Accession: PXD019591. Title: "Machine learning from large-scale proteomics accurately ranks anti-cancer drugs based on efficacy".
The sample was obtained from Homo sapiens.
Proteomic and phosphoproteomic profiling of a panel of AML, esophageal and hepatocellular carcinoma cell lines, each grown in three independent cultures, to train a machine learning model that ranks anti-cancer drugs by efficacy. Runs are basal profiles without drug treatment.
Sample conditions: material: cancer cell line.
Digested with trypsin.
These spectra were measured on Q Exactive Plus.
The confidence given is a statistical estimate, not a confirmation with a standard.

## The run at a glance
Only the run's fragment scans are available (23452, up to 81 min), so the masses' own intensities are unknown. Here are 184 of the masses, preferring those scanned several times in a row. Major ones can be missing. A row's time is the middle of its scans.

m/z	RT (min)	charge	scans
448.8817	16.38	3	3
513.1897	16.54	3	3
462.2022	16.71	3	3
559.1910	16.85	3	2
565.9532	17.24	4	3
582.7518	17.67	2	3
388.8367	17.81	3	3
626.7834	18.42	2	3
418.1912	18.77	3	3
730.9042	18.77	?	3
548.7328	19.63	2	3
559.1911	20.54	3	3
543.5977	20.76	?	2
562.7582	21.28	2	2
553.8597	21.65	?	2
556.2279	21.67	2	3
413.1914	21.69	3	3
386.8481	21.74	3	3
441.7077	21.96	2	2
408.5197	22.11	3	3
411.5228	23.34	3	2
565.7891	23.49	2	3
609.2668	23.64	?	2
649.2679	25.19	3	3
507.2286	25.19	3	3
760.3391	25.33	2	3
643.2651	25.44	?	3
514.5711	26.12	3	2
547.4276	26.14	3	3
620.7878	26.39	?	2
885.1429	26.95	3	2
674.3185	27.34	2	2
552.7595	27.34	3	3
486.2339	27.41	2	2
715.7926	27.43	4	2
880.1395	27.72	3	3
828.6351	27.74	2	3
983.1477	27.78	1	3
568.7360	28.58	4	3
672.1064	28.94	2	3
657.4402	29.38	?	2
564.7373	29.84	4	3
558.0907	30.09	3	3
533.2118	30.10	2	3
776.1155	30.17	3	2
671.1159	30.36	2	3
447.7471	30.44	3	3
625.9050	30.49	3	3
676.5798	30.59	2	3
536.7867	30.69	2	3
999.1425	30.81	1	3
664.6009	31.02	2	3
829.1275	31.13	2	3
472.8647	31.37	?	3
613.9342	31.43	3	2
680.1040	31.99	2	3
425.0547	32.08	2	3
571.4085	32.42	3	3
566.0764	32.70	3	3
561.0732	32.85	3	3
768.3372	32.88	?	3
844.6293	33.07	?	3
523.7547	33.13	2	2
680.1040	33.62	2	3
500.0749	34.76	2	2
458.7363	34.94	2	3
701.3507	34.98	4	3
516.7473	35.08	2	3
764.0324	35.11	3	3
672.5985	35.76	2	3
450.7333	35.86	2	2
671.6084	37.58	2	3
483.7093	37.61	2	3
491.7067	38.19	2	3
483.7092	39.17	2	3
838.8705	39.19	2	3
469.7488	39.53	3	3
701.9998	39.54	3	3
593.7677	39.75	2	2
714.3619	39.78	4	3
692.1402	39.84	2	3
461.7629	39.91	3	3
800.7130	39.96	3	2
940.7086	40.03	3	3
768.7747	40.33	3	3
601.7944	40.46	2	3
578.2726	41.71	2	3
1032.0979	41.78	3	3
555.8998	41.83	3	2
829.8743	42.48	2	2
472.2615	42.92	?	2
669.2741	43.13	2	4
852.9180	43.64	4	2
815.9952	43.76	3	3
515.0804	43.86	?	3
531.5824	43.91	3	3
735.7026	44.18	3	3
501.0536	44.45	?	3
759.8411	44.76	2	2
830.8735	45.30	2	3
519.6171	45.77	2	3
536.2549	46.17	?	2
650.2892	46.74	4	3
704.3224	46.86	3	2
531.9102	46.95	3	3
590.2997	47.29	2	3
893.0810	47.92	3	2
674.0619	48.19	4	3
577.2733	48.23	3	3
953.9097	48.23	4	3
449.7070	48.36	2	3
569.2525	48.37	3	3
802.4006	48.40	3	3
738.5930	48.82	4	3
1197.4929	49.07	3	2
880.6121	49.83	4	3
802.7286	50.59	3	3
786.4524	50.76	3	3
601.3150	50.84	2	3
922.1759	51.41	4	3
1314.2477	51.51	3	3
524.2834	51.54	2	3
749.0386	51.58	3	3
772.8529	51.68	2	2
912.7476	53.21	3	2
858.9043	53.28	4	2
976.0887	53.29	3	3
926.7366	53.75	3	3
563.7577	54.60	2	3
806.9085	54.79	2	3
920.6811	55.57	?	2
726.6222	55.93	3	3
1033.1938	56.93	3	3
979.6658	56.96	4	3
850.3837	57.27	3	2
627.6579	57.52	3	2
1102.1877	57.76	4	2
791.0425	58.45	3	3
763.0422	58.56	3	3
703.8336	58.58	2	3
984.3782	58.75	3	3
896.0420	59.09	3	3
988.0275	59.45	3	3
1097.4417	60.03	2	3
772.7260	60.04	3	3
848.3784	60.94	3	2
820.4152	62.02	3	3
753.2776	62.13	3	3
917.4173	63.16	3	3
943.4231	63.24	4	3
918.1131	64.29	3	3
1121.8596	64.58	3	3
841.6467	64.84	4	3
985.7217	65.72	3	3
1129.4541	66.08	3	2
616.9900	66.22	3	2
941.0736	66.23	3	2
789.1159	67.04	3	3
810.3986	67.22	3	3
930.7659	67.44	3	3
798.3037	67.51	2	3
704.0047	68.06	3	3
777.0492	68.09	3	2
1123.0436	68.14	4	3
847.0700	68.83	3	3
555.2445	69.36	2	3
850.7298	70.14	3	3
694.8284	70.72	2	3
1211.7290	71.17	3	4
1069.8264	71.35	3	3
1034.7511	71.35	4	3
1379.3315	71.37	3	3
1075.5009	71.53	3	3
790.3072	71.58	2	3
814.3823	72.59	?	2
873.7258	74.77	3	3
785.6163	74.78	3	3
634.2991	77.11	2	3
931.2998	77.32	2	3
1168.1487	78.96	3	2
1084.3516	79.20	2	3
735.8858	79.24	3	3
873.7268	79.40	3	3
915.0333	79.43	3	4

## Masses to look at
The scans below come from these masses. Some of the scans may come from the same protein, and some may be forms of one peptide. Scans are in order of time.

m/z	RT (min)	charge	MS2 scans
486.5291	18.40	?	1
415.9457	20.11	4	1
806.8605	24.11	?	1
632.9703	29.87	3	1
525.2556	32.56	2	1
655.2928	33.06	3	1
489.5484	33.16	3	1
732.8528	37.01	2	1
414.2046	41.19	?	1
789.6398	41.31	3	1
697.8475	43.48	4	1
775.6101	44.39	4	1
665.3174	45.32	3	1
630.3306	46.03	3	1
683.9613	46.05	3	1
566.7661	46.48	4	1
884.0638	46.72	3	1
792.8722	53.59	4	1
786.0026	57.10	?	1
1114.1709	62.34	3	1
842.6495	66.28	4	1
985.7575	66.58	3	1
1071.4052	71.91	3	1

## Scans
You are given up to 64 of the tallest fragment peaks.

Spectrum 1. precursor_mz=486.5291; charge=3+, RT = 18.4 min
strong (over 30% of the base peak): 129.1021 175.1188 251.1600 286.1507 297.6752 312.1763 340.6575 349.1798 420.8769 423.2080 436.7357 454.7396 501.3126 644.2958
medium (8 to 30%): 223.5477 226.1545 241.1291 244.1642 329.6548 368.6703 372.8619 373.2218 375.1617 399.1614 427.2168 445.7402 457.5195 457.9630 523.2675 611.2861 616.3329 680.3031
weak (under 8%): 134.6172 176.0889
Interpreted peaks:
- y1, 175.1188
- b2, 286.1507
- y2, 312.1763
- y6-H3PO4++, 340.6575
- b6-H3PO4++, 375.1617
- b3, 423.2080
- y5, 611.2861
Best match: ERHPC[+57.0215]S[+79.9663]PSDHR
Certainty: secure
Source protein: Serine/arginine-rich splicing factor 12 (SRSF12, Q8WXF0)

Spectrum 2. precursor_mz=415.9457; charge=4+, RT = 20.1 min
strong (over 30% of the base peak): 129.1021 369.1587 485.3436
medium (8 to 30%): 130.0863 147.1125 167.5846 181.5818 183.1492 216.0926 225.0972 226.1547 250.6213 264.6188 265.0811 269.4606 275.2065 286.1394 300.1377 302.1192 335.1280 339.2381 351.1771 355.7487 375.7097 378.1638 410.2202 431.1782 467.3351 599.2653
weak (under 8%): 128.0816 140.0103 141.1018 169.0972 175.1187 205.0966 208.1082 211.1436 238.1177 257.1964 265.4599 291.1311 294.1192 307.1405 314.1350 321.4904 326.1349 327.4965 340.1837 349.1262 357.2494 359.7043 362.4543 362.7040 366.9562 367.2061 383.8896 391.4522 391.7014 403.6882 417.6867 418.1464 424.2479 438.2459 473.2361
Interpreted peaks:
- y1-H2O, 129.1021
- y1-NH3, 130.0863
- y1, 147.1125
- b3++, 181.5818
- b4-H3PO4++, 216.0926
- b2, 225.0972
- y2-H2O, 257.1964
- b5-H3PO4++, 264.6188
- b4++, 265.0811
- y2, 275.2065
- b6-H3PO4++, 300.1377
- internal KPL, 339.2381
- b6++, 349.1262
- y6++, 355.7487
- precursor-H3PO4++++, 391.4522
- precursor-H3PO4++++ isotope, 391.7014
- b4-H3PO4, 431.1782
- y4-H2O, 467.3351
- y4, 485.3436
- b6-H3PO4, 599.2653
Best match: HSHS[+79.9663]PASS[+79.9663]PKPLKK
Certainty: favoured
Could also be: HSHS[+79.9663]PAS[+79.9663]SPKPLKK, outside chance
The doubt is over which residue is modified.
Source protein: Junctophilin-1 (JPH1, Q9HDC5)

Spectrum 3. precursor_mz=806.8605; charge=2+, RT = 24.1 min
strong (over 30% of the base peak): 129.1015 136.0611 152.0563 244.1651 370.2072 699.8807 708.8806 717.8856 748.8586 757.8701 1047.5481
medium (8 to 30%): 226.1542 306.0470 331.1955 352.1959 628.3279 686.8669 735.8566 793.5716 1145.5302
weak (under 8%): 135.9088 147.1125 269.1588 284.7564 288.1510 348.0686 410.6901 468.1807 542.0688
Interpreted peaks:
- y1-H2O, 129.1015
- y1, 147.1125
- y2-H2O, 226.1542
- y2, 244.1651
- b3-H2O, 269.1588
- y3, 331.1955
- b4-H3PO4, 370.2072
- b4, 468.1807
- y6, 628.3279
- precursor-H3PO4++, 757.8701
- y10-H3PO4, 1047.5481
- y10, 1145.5302
Best match: KGTT[+79.9663]PPRS[+79.9663]PEASPK
Certainty: uncertain
Could also be: KGT[+79.9663]TPPRS[+79.9663]PEASPK, outside chance
The doubt is over which residue is modified.
Source protein: Junctophilin-1 (JPH1, Q9HDC5)

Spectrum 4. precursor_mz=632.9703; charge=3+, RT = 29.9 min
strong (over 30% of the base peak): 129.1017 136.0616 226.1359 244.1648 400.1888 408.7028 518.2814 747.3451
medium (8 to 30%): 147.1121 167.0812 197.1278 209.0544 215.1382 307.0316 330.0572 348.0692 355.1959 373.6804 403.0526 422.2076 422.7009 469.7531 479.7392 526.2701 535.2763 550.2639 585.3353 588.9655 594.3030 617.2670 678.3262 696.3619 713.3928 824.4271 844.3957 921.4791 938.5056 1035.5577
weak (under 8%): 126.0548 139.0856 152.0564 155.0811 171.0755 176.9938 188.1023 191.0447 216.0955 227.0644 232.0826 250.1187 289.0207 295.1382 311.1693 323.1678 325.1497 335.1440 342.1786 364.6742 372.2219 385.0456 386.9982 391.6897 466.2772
Interpreted peaks:
- y1-H2O, 129.1017
- y1, 147.1121
- a2, 188.1023
- b2, 216.0955
- y2, 244.1648
- b3-H2O, 311.1693
- internal PPQ, 323.1678
- internal QNV, 342.1786
- y3-NH3, 355.1959
- y3, 372.2219
- y8++, 469.7531
- b9-H3PO4++, 479.7392
- y9++, 518.2814
- b5-NH3, 550.2639
- y5, 585.3353
- b6-NH3, 678.3262
- y6-NH3, 696.3619
- y6, 713.3928
- y7-NH3, 824.4271
- y8-NH3, 921.4791
- y8, 938.5056
- y9, 1035.5577
Best match: QSLTHQS[+79.9663]PPQQNVQPK
Certainty: probable
Source protein: Bromodomain-containing protein 4 (BRD4, O60885)

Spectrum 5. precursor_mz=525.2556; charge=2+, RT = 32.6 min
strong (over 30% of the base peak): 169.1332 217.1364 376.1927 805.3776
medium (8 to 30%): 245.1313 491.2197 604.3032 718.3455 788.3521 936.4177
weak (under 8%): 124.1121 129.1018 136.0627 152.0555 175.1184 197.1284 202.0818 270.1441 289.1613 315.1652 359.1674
Interpreted peaks:
- y1, 175.1184
- internal SN, 202.0818
- a2, 217.1364
- b2, 245.1313
- y2, 289.1613
- internal SNL, 315.1652
- y3-NH3, 359.1674
- y3, 376.1927
- y4, 491.2197
- y5, 604.3032
- y6, 718.3455
- y7-NH3, 788.3521
- y7, 805.3776
- y8, 936.4177
Best match: LMSNLDSNR
Certainty: secure
Source protein: Protein S100-A4 (S100A4, P26447)

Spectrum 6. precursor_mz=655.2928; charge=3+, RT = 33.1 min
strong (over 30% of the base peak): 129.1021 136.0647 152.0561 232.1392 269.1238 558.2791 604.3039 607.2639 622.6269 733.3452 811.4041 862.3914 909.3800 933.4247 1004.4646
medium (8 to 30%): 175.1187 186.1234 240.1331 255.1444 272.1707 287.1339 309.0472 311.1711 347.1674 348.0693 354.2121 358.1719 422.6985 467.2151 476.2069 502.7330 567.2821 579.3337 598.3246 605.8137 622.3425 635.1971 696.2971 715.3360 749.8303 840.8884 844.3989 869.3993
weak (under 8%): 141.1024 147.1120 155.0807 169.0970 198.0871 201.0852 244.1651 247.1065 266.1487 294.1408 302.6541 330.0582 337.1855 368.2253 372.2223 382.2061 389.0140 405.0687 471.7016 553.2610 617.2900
Interpreted peaks:
- b2-NH3, 169.0970
- y1, 175.1187
- b2, 186.1234
- internal AE, 201.0852
- y2, 232.1392
- b3-H3PO4, 255.1444
- y5-NH3++, 294.1408
- y5++, 302.6541
- y3, 347.1674
- y6-H2O++, 358.1719
- b4-H3PO4, 368.2253
- y7-H2O++, 422.6985
- y8++, 467.2151
- b8-H2O++, 471.7016
- y4, 476.2069
- y9++, 502.7330
- y10++, 553.2610
- b11-H3PO4++, 567.2821
- b6-H3PO4, 598.3246
- y5, 604.3039
- b11-H2O++, 607.2639
- precursor-H3PO4+++, 622.6269
- b6, 696.2971
- y6-H2O, 715.3360
- y6, 733.3452
- y13++, 749.8303
- y15-H3PO4++, 840.8884
- y7, 862.3914
- y16-H3PO4++, 869.3993
- y16-H2O++, 909.3800
- y8, 933.4247
- y9, 1004.4646
Best match: KGS[+79.9663]ITEYTAAEEKEDGR
Certainty: probable
Source protein: BCL2/adenovirus E1B 19 kDa protein-interacting protein 2 (BNIP2, Q12982)

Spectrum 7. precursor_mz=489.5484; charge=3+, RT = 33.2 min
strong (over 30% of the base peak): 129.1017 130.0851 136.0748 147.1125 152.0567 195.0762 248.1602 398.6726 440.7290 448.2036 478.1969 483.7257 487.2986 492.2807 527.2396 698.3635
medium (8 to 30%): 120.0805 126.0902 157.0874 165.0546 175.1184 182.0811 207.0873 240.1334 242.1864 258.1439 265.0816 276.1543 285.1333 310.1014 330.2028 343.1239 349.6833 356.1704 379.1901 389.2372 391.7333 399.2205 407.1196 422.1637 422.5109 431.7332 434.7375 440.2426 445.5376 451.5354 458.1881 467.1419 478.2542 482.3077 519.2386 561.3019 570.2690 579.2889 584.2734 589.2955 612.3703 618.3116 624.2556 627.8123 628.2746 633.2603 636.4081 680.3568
Interpreted peaks:
- immonium F, 120.0805
- y1-H2O, 129.1017
- y1-NH3, 130.0851
- y1, 147.1125
- b2-NH3, 195.0762
- internal SAV-H2O, 240.1334
- y2, 248.1602
- internal SAV, 258.1439
- y6-H3PO4++, 349.6833
- y6++, 398.6726
- y7-H3PO4++, 399.2205
- y8-H3PO4++, 434.7375
- y7++, 448.2036
- y12+++, 451.5354
- internal PSDSA, 458.1881
- y9-H3PO4++, 478.2542
- y8++, 483.7257
- y4, 492.2807
- y9++, 527.2396
- y5-H3PO4, 561.3019
- y12-H3PO4++, 627.8123
- y11++, 628.2746
- y6-H3PO4, 698.3635
Best match: NPSDSAVHS[+79.9663]PFTK
Certainty: secure
Source protein: Ubiquitin-associated protein 2-like (UBAP2L, Q14157)

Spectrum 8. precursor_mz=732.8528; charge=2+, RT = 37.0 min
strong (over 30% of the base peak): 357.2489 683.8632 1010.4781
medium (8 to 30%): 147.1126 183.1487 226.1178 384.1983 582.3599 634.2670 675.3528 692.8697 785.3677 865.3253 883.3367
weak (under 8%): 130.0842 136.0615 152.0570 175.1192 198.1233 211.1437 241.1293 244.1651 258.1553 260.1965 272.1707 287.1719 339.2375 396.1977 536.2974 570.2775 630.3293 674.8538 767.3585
Interpreted peaks:
- y1-NH3, 130.0842
- y1, 147.1126
- internal PL-CO, 183.1487
- internal QP-CO, 198.1233
- internal PL, 211.1437
- internal QP, 226.1178
- b2-NH3, 241.1293
- b2, 258.1553
- y2, 260.1965
- y3-H2O, 339.2375
- y3, 357.2489
- b4-H3PO4, 384.1983
- b5-H3PO4, 570.2775
- y5, 582.3599
- precursor-H3PO4++, 683.8632
- b7-H3PO4, 785.3677
- b7-H2O, 865.3253
- b7, 883.3367
- b9-H3PO4, 1010.4781
Best match: TRGS[+79.9663]WSQPQPLK
Certainty: probable
Could also be: TRGSWS[+79.9663]QPQPLK, outside chance
The doubt is over which residue is modified.
Source protein: RAS protein activator like-3 (RASAL3, Q86YV0)

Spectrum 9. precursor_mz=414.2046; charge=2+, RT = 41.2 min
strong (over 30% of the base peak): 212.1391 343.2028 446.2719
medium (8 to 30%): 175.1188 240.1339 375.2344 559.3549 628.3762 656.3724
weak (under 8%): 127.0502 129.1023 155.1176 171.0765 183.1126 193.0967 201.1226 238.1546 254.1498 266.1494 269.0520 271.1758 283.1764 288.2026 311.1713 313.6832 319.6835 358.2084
Interpreted peaks:
- b2-H3PO4, 171.0765
- y1, 175.1188
- internal SL-H2O, 183.1126
- internal SL, 201.1226
- b2, 269.0520
- y2-NH3, 271.1758
- y2, 288.2026
- y3-NH3, 358.2084
- y3, 375.2344
- y4, 446.2719
- y5, 559.3549
- y6-H3PO4, 628.3762
Best match: TS[+79.9663]LASLR
Certainty: probable
Could also be: T[+79.9663]SLASLR, outside chance
The doubt is over which residue is modified.
Source protein: Junctophilin-1 (JPH1, Q9HDC5) (or a close relative)

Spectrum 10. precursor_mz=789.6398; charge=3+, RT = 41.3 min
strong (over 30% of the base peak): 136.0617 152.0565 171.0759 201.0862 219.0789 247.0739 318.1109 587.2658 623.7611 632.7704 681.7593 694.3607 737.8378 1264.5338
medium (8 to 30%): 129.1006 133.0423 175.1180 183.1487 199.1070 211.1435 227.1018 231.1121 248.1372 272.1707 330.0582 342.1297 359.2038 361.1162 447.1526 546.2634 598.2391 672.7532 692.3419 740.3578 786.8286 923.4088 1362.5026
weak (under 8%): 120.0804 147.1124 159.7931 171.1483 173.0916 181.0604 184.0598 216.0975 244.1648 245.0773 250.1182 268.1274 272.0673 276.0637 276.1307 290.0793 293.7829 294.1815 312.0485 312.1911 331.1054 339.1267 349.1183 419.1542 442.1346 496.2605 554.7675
Interpreted peaks:
- immonium C(cam), 133.0423
- internal AE-CO, 173.0916
- y1, 175.1180
- internal PL-CO, 183.1487
- internal TP, 199.1070
- internal AE, 201.0862
- internal PL, 211.1435
- a2, 219.0789
- internal PE, 227.1018
- internal ED, 245.0773
- b2, 247.0739
- internal EC[+57.0215]-H2O, 272.0673
- y2, 272.1707
- internal DC[+57.0215], 276.0637
- internal EC[+57.0215], 290.0793
- internal TPL-H2O, 294.1815
- internal TPL, 312.1911
- b3, 318.1109
- internal C[+57.0215]ST-H2O, 331.1054
- internal PED, 342.1297
- internal C[+57.0215]ST, 349.1183
- y3, 359.2038
- internal AEC[+57.0215], 361.1162
- b4, 447.1526
- y4, 496.2605
- y11-H3PO4++, 632.7704
- y11-H2O++, 672.7532
- y11++, 681.7593
- y6, 694.3607
- y13-H3PO4++, 737.8378
- y13++, 786.8286
- y8-H3PO4, 923.4088
- y11-H3PO4, 1264.5338
- y11, 1362.5026
Best match: DMAEC[+57.0215]STPLPEDC[+57.0215]S[+79.9663]PTHSPR
Certainty: secure
Source protein: A-kinase anchor protein 13 (AKAP13, Q12802)

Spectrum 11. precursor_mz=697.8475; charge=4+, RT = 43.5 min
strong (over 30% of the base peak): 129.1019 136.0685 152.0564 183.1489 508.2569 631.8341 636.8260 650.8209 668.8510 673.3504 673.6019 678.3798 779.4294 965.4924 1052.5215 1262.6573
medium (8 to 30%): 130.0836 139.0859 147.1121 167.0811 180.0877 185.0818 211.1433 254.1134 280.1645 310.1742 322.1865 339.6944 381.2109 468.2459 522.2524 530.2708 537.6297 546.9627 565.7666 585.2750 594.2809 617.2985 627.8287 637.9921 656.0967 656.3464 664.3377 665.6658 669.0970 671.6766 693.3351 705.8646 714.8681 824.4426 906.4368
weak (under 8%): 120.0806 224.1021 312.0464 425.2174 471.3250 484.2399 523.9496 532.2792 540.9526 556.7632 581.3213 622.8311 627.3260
Interpreted peaks:
- y1-H2O, 129.1019
- y1, 147.1121
- b2-H3PO4, 167.0811
- internal PL-CO, 183.1489
- internal PL, 211.1433
- b3-H3PO4, 254.1134
- y2, 310.1742
- y6++, 339.6944
- y3, 381.2109
- b9-H3PO4++, 425.2174
- y4, 468.2459
- internal PLSGE, 484.2399
- b11-H3PO4++, 522.2524
- b12-H3PO4++, 565.7666
- y5, 581.3213
- b13-H3PO4++, 594.2809
- y12-H2O++, 622.8311
- y12++, 631.8341
- b14-H3PO4++, 650.8209
- y26++++, 656.0967
- y26++++ isotope, 656.3464
- precursor-H3PO4++++, 673.3504
- precursor-H3PO4++++ isotope, 673.6019
- y6, 678.3798
- precursor-H2O++++, 693.3351
- b15-H3PO4++, 714.8681
- y7, 779.4294
- y16++, 824.4426
- b10-H3PO4, 906.4368
- y9, 965.4924
- y10, 1052.5215
- y12, 1262.6573
Best match: S[+79.9663]PSGDRPAVGHSGLKPLSGETPLSAYK
Certainty: secure
Source protein: Zinc finger CCCH domain-containing protein 3 (ZC3H3, Q8IXZ2)

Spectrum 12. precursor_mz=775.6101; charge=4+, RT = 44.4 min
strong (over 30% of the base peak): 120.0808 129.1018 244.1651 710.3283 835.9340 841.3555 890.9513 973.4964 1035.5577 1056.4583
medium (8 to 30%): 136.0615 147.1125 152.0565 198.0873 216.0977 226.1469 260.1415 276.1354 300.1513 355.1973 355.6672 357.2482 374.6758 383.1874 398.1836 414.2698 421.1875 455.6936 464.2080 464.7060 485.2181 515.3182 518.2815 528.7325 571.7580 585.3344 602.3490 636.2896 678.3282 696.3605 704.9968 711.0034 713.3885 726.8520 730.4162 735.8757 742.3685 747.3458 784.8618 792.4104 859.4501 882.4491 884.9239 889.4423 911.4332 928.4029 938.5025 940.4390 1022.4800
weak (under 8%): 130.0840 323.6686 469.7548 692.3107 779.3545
Compared with scan 4, the neutral mass is about 1202.52 Da heavier. The peaks in common include scan 4's y1, y2, y5, y6, y8, y8++, y9 and y9++.
Interpreted peaks:
- immonium F, 120.0808
- y1-H2O, 129.1018
- y1-NH3, 130.0840
- y1, 147.1125
- internal SQ-H2O, 198.0873
- internal SQ, 216.0977
- y2, 244.1651
- internal QF, 276.1354
- y3-NH3, 355.1973
- b6++, 355.6672
- b3, 398.1836
- b7++, 421.1875
- b8-H2O++, 455.6936
- b8++, 464.7060
- y8++, 469.7548
- b4, 485.2181
- y9++, 518.2815
- b9++, 528.7325
- y5, 585.3344
- b6-H2O, 692.3107
- y6-NH3, 696.3605
- b6, 710.3283
- y6, 713.3885
- y13-H3PO4++, 735.8757
- y13++, 784.8618
- y14-H3PO4++, 792.4104
- y15-H3PO4++, 835.9340
- y15++, 884.9239
- b8, 928.4029
- y8, 938.5025
- b16-H2O++, 940.4390
- y17-H3PO4++, 973.4964
- y17++, 1022.4800
- y9, 1035.5577
- b9, 1056.4583
Best match: M[+15.9949]IHSPQMSQFQSLTHQS[+79.9663]PPQQNVQPK
Certainty: favoured
Could also be: M[+15.9949]IHSPQMSQFQSLT[+79.9663]HQSPPQQNVQPK, outside chance
The doubt is over which residue is modified.
Source protein: Bromodomain-containing protein 4 (BRD4, O60885)

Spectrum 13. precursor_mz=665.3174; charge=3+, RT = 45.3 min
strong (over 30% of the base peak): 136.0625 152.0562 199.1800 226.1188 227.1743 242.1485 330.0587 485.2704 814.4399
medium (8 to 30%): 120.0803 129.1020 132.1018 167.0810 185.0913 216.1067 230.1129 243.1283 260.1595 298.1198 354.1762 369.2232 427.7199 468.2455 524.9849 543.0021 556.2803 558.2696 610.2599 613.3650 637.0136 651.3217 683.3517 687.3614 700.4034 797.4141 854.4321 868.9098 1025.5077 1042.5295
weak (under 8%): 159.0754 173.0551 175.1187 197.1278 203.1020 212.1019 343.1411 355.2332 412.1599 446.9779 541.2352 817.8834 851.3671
Interpreted peaks:
- y1, 132.1018
- internal TT-H2O, 185.0913
- a2, 199.1800
- internal TT, 203.1020
- internal QT-H2O, 212.1019
- internal PQ, 226.1188
- b2, 227.1743
- internal QT, 230.1129
- y2-H2O, 242.1485
- y2, 260.1595
- internal PMN, 343.1411
- internal PQQ, 354.1762
- b3, 355.2332
- y4-NH3, 468.2455
- y4, 485.2704
- y10-H3PO4++, 556.2803
- internal PMNSK, 558.2696
- y5, 613.3650
- y6, 700.4034
- y7-NH3, 797.4141
- y7, 814.4399
- b8-H3PO4, 854.4321
- y9-NH3, 1025.5077
- y9, 1042.5295
Best match: LLQTTNNS[+79.9663]PMNSKPQQI
Certainty: probable
Source protein: GTP-binding protein 1 (GTPBP1, O00178)

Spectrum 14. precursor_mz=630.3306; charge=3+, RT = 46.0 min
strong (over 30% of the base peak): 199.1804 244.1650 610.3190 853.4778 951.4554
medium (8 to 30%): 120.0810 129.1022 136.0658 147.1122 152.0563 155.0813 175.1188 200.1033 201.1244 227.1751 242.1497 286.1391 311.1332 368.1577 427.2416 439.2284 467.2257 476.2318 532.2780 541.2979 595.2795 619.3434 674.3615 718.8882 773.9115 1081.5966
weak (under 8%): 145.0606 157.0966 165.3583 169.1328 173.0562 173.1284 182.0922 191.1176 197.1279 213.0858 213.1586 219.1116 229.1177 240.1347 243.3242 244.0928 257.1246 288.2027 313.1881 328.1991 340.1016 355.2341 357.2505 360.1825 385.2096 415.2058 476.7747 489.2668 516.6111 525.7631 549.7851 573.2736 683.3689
Interpreted peaks:
- y1-H2O, 129.1022
- y1, 147.1122
- internal GV, 157.0966
- internal VP-CO, 169.1328
- internal SL-CO, 173.1284
- internal VP, 197.1279
- a2, 199.1804
- internal QA, 200.1033
- internal SL, 201.1244
- b2, 227.1751
- internal VE, 229.1177
- internal LQ, 242.1497
- y2, 244.1650
- internal AQG, 257.1246
- internal GVE, 286.1391
- internal LQA, 313.1881
- b3, 355.2341
- y3, 357.2505
- internal GVEV, 385.2096
- y8-H3PO4++, 427.2416
- y8-H2O++, 467.2257
- y8++, 476.2318
- y9-H3PO4++, 476.7747
- y9++, 525.7631
- y5-H2O, 541.2979
- y12-H3PO4++, 619.3434
- b13-H3PO4++, 674.3615
- y13-H3PO4++, 683.3689
- y14-H3PO4++, 718.8882
- y8-H3PO4, 853.4778
- y8, 951.4554
- y10-H3PO4, 1081.5966
Best match: LLQAQGVEVPS[+79.9663]KDSLPK
Certainty: uncertain
Could also be: LLQAQGVEVPSKDS[+79.9663]LPK, uncertain
The doubt is over which residue is modified.
Source protein: Eukaryotic translation initiation factor 5B (EIF5B, O60841)

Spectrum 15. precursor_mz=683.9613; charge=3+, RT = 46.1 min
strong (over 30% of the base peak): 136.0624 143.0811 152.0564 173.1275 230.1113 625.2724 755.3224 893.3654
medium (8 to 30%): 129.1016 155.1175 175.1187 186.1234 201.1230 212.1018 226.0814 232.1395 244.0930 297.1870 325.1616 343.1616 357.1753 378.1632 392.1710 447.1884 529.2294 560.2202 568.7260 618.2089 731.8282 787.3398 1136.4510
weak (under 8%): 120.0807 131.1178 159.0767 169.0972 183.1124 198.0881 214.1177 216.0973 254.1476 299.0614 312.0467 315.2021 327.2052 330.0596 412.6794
Interpreted peaks:
- b2, 143.0811
- y1, 175.1187
- b3-H2O, 212.1018
- b3, 230.1113
- y2, 232.1395
- internal ENV, 343.1616
- internal IEN, 357.1753
- y6++, 378.1632
- y3, 392.1710
- y7-H3PO4++, 412.6794
- y4, 529.2294
- y10-NH3++, 618.2089
- y6, 755.3224
Best match: AASIENVLQDSS[+79.9663]PEHC[+57.0215]GR
Certainty: probable
Could also be: AASIENVLQDS[+79.9663]SPEHC[+57.0215]GR, outside chance
The doubt is over which residue is modified.
Source protein: E3 ubiquitin-protein ligase MGRN1 (MGRN1, O60291)

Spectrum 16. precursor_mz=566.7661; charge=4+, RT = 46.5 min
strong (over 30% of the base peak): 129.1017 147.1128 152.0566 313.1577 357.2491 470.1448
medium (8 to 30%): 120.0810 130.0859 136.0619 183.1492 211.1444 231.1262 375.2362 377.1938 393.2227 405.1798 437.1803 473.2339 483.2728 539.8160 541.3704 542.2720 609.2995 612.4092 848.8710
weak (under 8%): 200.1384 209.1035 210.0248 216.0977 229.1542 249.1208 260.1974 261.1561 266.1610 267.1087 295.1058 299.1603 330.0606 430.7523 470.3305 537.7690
Interpreted peaks:
- immonium F, 120.0810
- y1-H2O, 129.1017
- y1-NH3, 130.0859
- y1, 147.1128
- internal IP-CO, 183.1492
- internal HA, 209.1035
- internal IP, 211.1444
- internal TN, 216.0977
- y2, 260.1974
- b2, 266.1610
- internal HE, 267.1087
- y3, 357.2491
- y7++, 375.2362
- b3-H2O, 377.1938
- internal HAAI, 393.2227
- y8-H2O++, 430.7523
- b7-H3PO4++, 437.1803
- y4, 470.3305
- y9++, 483.2728
- y10++, 539.8160
- y5, 541.3704
- b4, 542.2720
- y6, 612.4092
- b15-H3PO4++, 848.8710
Best match: KHEFM[+15.9949]S[+79.9663]DTNLSEHAAIPLK
Certainty: probable
Could also be: KHEFM[+15.9949]SDT[+79.9663]NLSEHAAIPLK, outside chance
The doubt is over which residue is modified.
Source protein: Dedicator of cytokinesis protein 2 (DOCK2, Q92608)

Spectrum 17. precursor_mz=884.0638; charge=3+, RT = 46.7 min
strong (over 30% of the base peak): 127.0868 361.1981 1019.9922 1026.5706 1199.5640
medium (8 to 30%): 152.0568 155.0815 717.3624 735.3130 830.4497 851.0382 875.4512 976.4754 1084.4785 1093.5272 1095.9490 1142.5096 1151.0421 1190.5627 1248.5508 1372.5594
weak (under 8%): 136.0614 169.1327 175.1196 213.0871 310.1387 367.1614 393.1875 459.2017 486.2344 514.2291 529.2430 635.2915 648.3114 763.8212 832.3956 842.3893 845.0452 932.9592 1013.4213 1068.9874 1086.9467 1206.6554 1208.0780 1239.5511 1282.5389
Interpreted peaks:
- a2, 127.0868
- b2, 155.0815
- y1, 175.1196
- internal PD, 213.0871
- internal PPD, 310.1387
- b4, 367.1614
- a5, 486.2344
- b5, 514.2291
- y9, 717.3624
- b14-H3PO4++, 763.8212
- y10, 830.4497
- y18-H3PO4++, 875.4512
- y19-H3PO4++, 932.9592
- y20-H3PO4++, 976.4754
- y21-H3PO4++, 1019.9922
- y12, 1026.5706
- y21++, 1068.9874
- y22-H3PO4++, 1093.5272
- y22++, 1142.5096
- y23-H3PO4++, 1151.0421
- y13-NH3, 1190.5627
- y24-H3PO4++, 1199.5640
- y14-H3PO4, 1206.6554
- y24-H2O++, 1239.5511
- y24++, 1248.5508
Best match: GPPDFSSDEEREPT[+79.9663]PVLGSGAAAAGR
Certainty: probable
Source protein: Lamina-associated polypeptide 2, isoforms beta/gamma (TMPO, P42167)

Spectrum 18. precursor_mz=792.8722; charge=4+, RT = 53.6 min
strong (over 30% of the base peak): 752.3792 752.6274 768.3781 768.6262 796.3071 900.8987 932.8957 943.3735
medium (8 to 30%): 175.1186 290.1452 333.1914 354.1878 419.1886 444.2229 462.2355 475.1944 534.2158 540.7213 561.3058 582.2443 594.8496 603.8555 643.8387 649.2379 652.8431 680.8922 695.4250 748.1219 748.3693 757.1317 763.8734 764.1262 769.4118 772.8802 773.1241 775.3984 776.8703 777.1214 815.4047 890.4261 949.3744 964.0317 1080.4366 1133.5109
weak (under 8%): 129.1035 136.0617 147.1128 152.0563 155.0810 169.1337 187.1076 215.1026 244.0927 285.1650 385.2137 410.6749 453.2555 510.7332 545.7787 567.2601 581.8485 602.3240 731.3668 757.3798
Interpreted peaks:
- y1-H2O, 129.1035
- y1, 147.1128
- y2, 333.1914
- y3-H2O, 444.2229
- y3, 462.2355
- y4, 561.3058
- y9++, 567.2601
- y6, 775.3984
- precursor-CH4SO++++, 776.8703
- precursor-CH4SO++++ isotope, 777.1214
- y7, 890.4261
- y9, 1133.5109
Best match: HLTEEPTKLM[+15.9949]HNASDSEVDQDDVVEWK
Certainty: probable
Source protein: Activity-dependent neuroprotector homeobox protein (ADNP, Q9H2P0)

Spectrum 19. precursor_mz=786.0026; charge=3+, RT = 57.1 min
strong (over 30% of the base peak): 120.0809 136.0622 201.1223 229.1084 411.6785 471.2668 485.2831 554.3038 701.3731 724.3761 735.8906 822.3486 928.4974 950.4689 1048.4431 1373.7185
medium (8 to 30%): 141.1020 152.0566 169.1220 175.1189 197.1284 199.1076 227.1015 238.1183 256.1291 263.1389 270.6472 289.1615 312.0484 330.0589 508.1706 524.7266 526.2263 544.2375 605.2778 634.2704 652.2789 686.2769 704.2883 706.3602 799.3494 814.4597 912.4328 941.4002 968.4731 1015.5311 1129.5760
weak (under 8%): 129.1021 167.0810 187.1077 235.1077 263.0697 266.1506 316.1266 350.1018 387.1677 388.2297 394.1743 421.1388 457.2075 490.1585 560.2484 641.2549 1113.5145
Interpreted peaks:
- immonium F, 120.0809
- y1, 175.1189
- internal PAS-H2O, 238.1183
- internal PAS, 256.1291
- y6-H3PO4++, 270.6472
- internal M[+15.9949]DS, 350.1018
- internal PASM, 387.1677
- y8++, 411.6785
- b4, 421.1388
- y5, 471.2668
- b5-H2O, 490.1585
- b5, 508.1706
- y10++, 524.7266
- y11++, 560.2484
- internal PASMFA, 605.2778
- b7-H2O, 686.2769
- b7, 704.2883
- y8-H3PO4, 724.3761
- y8, 822.3486
- b10-H2O, 941.4002
- y10-H3PO4, 950.4689
- y10, 1048.4431
Best match: SAM[+15.9949]DSPVPASMFAPEPSS[+79.9663]PGAAR
Certainty: probable
Source protein: GTP-binding protein 1 (GTPBP1, O00178)

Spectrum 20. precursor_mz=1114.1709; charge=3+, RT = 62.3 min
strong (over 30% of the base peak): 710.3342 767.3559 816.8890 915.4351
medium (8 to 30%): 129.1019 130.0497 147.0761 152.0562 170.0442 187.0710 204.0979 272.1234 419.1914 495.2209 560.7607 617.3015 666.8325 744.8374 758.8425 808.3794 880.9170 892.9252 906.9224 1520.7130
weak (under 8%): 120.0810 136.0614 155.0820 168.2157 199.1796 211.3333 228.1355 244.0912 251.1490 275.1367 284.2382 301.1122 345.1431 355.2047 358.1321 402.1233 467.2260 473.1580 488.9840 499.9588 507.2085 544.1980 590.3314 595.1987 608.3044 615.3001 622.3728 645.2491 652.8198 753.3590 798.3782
Interpreted peaks:
- immonium F, 120.0810
- y1-NH3, 130.0497
- y1, 147.0761
- y2-NH3, 187.0710
- y2, 204.0979
- internal NL, 228.1355
- internal EN, 244.0912
- b2, 272.1234
- y3, 275.1367
- internal ADN, 301.1122
- internal GDNA, 358.1321
- internal DGDN, 402.1233
- b3, 419.1914
- y6-NH3, 544.1980
- b9++, 560.7607
- b10++, 617.3015
- b11++, 652.8198
- b12++, 710.3342
- b13-NH3++, 758.8425
- b13++, 767.3559
- b6, 798.3782
- b14-NH3++, 808.3794
- b14++, 816.8890
- b15++, 880.9170
- b16-H2O++, 915.4351
Best match: [+43.0058]-DLFLEHAHNLADNVQSISTENTTADGDNAGQ
Certainty: outside chance
Source protein: CCAAT/enhancer-binding protein gamma (CEBPG, P53567), if the peptide is right

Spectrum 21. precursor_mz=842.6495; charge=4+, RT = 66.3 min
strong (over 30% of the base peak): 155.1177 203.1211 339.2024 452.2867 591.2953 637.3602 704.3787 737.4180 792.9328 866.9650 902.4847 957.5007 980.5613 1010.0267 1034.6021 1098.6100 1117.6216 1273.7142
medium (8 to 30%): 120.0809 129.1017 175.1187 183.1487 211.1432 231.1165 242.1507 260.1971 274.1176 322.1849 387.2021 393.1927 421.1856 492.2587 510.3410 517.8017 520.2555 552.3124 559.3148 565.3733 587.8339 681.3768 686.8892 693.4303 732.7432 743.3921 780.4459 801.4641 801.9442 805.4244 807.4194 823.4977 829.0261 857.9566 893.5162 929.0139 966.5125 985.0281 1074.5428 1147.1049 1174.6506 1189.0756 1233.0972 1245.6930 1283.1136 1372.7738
Interpreted peaks:
- immonium F, 120.0809
- y1, 175.1187
- internal QL, 242.1507
- b3-H3PO4, 274.1176
- b4-H3PO4, 421.1856
- b5-H3PO4, 520.2555
- y9++, 559.3148
- b6-H3PO4, 591.2953
- y11++, 637.3602
- y5, 681.3768
- y12++, 686.8892
- b7-H3PO4, 704.3787
- y13++, 737.4180
- y6, 780.4459
- y14-NH3++, 792.9328
- b8-H3PO4, 805.4244
- y15-H2O++, 857.9566
- y15++, 866.9650
- y16++, 902.4847
- y17-H2O++, 957.5007
- y17++, 966.5125
- y8, 980.5613
- y18++, 1010.0267
- y19++, 1074.5428
- y9, 1117.6216
- y22++, 1233.0972
- y11, 1273.7142
- y12, 1372.7738
Best match: GFS[+79.9663]FVAITSDDESQAMQTVGVHSIVQQLHR
Certainty: secure
Source protein: Ribosomal protein S6 kinase alpha-3 (RPS6KA3, P51812)

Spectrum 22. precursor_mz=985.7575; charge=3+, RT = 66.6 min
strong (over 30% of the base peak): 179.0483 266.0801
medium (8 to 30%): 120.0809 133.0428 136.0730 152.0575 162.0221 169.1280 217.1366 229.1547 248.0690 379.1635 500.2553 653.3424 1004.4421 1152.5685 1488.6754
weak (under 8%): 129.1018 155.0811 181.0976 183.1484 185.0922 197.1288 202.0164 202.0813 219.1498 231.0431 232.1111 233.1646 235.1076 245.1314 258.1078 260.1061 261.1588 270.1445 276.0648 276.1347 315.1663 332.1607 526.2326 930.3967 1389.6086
Interpreted peaks:
- immonium F, 120.0809
- immonium C(cam), 133.0428
- immonium Y, 136.0730
- y1, 179.0483
- internal SN, 202.0813
- a2, 217.1366
- internal C[+57.0215]V-CO, 232.1111
- internal FL-CO, 233.1646
- b2, 245.1314
- y2-H2O, 248.0690
- internal QE, 258.1078
- internal C[+57.0215]V, 260.1061
- internal FL, 261.1588
- y2, 266.0801
- internal FQ, 276.1347
- internal SNL, 315.1663
- b3, 332.1607
- y3, 379.1635
- y4, 526.2326
- b17++, 1004.4421
- b12, 1389.6086
- b13, 1488.6754
Best match: LMSNLDSNRDNEVDFQEYC[+57.0215]VFLSC[+57.0215]
Certainty: probable
Source protein: Protein S100-A4 (S100A4, P26447)

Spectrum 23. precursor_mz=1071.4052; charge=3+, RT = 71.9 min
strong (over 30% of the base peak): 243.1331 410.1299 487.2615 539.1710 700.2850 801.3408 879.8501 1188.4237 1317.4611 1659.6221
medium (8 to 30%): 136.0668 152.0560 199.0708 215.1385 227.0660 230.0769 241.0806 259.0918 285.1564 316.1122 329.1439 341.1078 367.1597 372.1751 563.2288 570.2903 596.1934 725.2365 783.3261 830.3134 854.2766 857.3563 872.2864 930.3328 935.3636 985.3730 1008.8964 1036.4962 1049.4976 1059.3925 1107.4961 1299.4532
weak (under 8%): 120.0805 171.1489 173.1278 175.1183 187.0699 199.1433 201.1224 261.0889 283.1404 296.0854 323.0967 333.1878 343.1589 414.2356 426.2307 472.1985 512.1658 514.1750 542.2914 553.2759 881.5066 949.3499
Interpreted peaks:
- immonium F, 120.0805
- b2-H2O, 227.0660
- internal GGD, 230.0769
- internal EGE, 316.1122
- internal VGGD, 329.1439
- b3-H2O, 341.1078
- internal EVGG, 343.1589
- internal EEI, 372.1751
- y4, 563.2288
- y5, 700.2850
- y14++, 830.3134
- b8-H3PO4, 872.2864
- y15++, 879.8501
- y7, 930.3328
- y16-H2O++, 935.3636
- b9-H3PO4, 985.3730
- y17++, 1008.8964
- y8, 1059.3925
- y9, 1188.4237
- y10-H2O, 1299.4532
- y10, 1317.4611
- y14, 1659.6221
Best match: EDNS[+79.9663]EGEEILEEVGGDLEEEDDHHMEF
Certainty: probable
Source protein: Chromodomain-helicase-DNA-binding protein 4 (CHD4, Q14839)

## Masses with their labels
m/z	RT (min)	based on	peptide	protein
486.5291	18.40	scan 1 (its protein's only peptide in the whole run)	ERHPC[+57.0215]S[+79.9663]PSDHR	SRSF12 (rests on one peptide)
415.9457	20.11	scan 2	HSHS[+79.9663]PASS[+79.9663]PKPLKK (site uncertain)	JPH1
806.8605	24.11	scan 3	KGTT[+79.9663]PPRS[+79.9663]PEASPK (site uncertain)	JPH1
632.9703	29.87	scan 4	QSLTHQS[+79.9663]PPQQNVQPK	BRD4
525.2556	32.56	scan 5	LMSNLDSNR	S100A4
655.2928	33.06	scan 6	KGS[+79.9663]ITEYTAAEEKEDGR	BNIP2
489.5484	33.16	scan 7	NPSDSAVHS[+79.9663]PFTK	UBAP2L
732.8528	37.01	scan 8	TRGS[+79.9663]WSQPQPLK (site uncertain)	RASAL3
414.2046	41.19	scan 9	TS[+79.9663]LASLR (site uncertain)	JPH1 (or a close relative)
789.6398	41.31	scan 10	DMAEC[+57.0215]STPLPEDC[+57.0215]S[+79.9663]PTHSPR	AKAP13
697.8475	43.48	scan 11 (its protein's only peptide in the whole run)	S[+79.9663]PSGDRPAVGHSGLKPLSGETPLSAYK	ZC3H3 (rests on one peptide)
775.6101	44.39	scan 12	M[+15.9949]IHSPQMSQFQSLTHQS[+79.9663]PPQQNVQPK (site uncertain)	BRD4
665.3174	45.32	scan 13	LLQTTNNS[+79.9663]PMNSKPQQI	GTPBP1
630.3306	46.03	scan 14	LLQAQGVEVPS[+79.9663]KDSLPK (site uncertain)	EIF5B
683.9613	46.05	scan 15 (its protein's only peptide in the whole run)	AASIENVLQDSS[+79.9663]PEHC[+57.0215]GR (site uncertain)	MGRN1 (rests on one peptide)
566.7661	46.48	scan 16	KHEFM[+15.9949]S[+79.9663]DTNLSEHAAIPLK (site uncertain)	DOCK2
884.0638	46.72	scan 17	GPPDFSSDEEREPT[+79.9663]PVLGSGAAAAGR	TMPO
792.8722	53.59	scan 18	HLTEEPTKLM[+15.9949]HNASDSEVDQDDVVEWK	ADNP
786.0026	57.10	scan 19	SAM[+15.9949]DSPVPASMFAPEPSS[+79.9663]PGAAR	GTPBP1
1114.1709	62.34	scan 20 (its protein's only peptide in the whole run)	[+43.0058]-DLFLEHAHNLADNVQSISTENTTADGDNAGQ (only a guess)	CEBPG, if the peptide is right (rests on one peptide)
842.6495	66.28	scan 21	GFS[+79.9663]FVAITSDDESQAMQTVGVHSIVQQLHR	RPS6KA3
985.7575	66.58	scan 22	LMSNLDSNRDNEVDFQEYC[+57.0215]VFLSC[+57.0215]	S100A4
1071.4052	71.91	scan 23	EDNS[+79.9663]EGEEILEEVGGDLEEEDDHHMEF	CHD4

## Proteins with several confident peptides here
- Scans 2, 3 and 9: 3 peptides of Junctophilin-1 (JPH1, Q9HDC5). These scans cover residues 161-167 and 458-485 of its 661 residues. 1 of the peptides could also come from a close relative.
- Scans 4 and 12: 2 peptides of Bromodomain-containing protein 4 (BRD4, O60885). These scans cover residues 1067-1092 of its 1362 residues.
- Scans 5 and 22: 2 peptides of Protein S100-A4 (S100A4, P26447). These scans cover residues 58-81 of its 101 residues.
- Scans 13 and 19: 2 peptides of GTP-binding protein 1 (GTPBP1, O00178). These scans cover residues 8-30 and 573-589 of its 669 residues.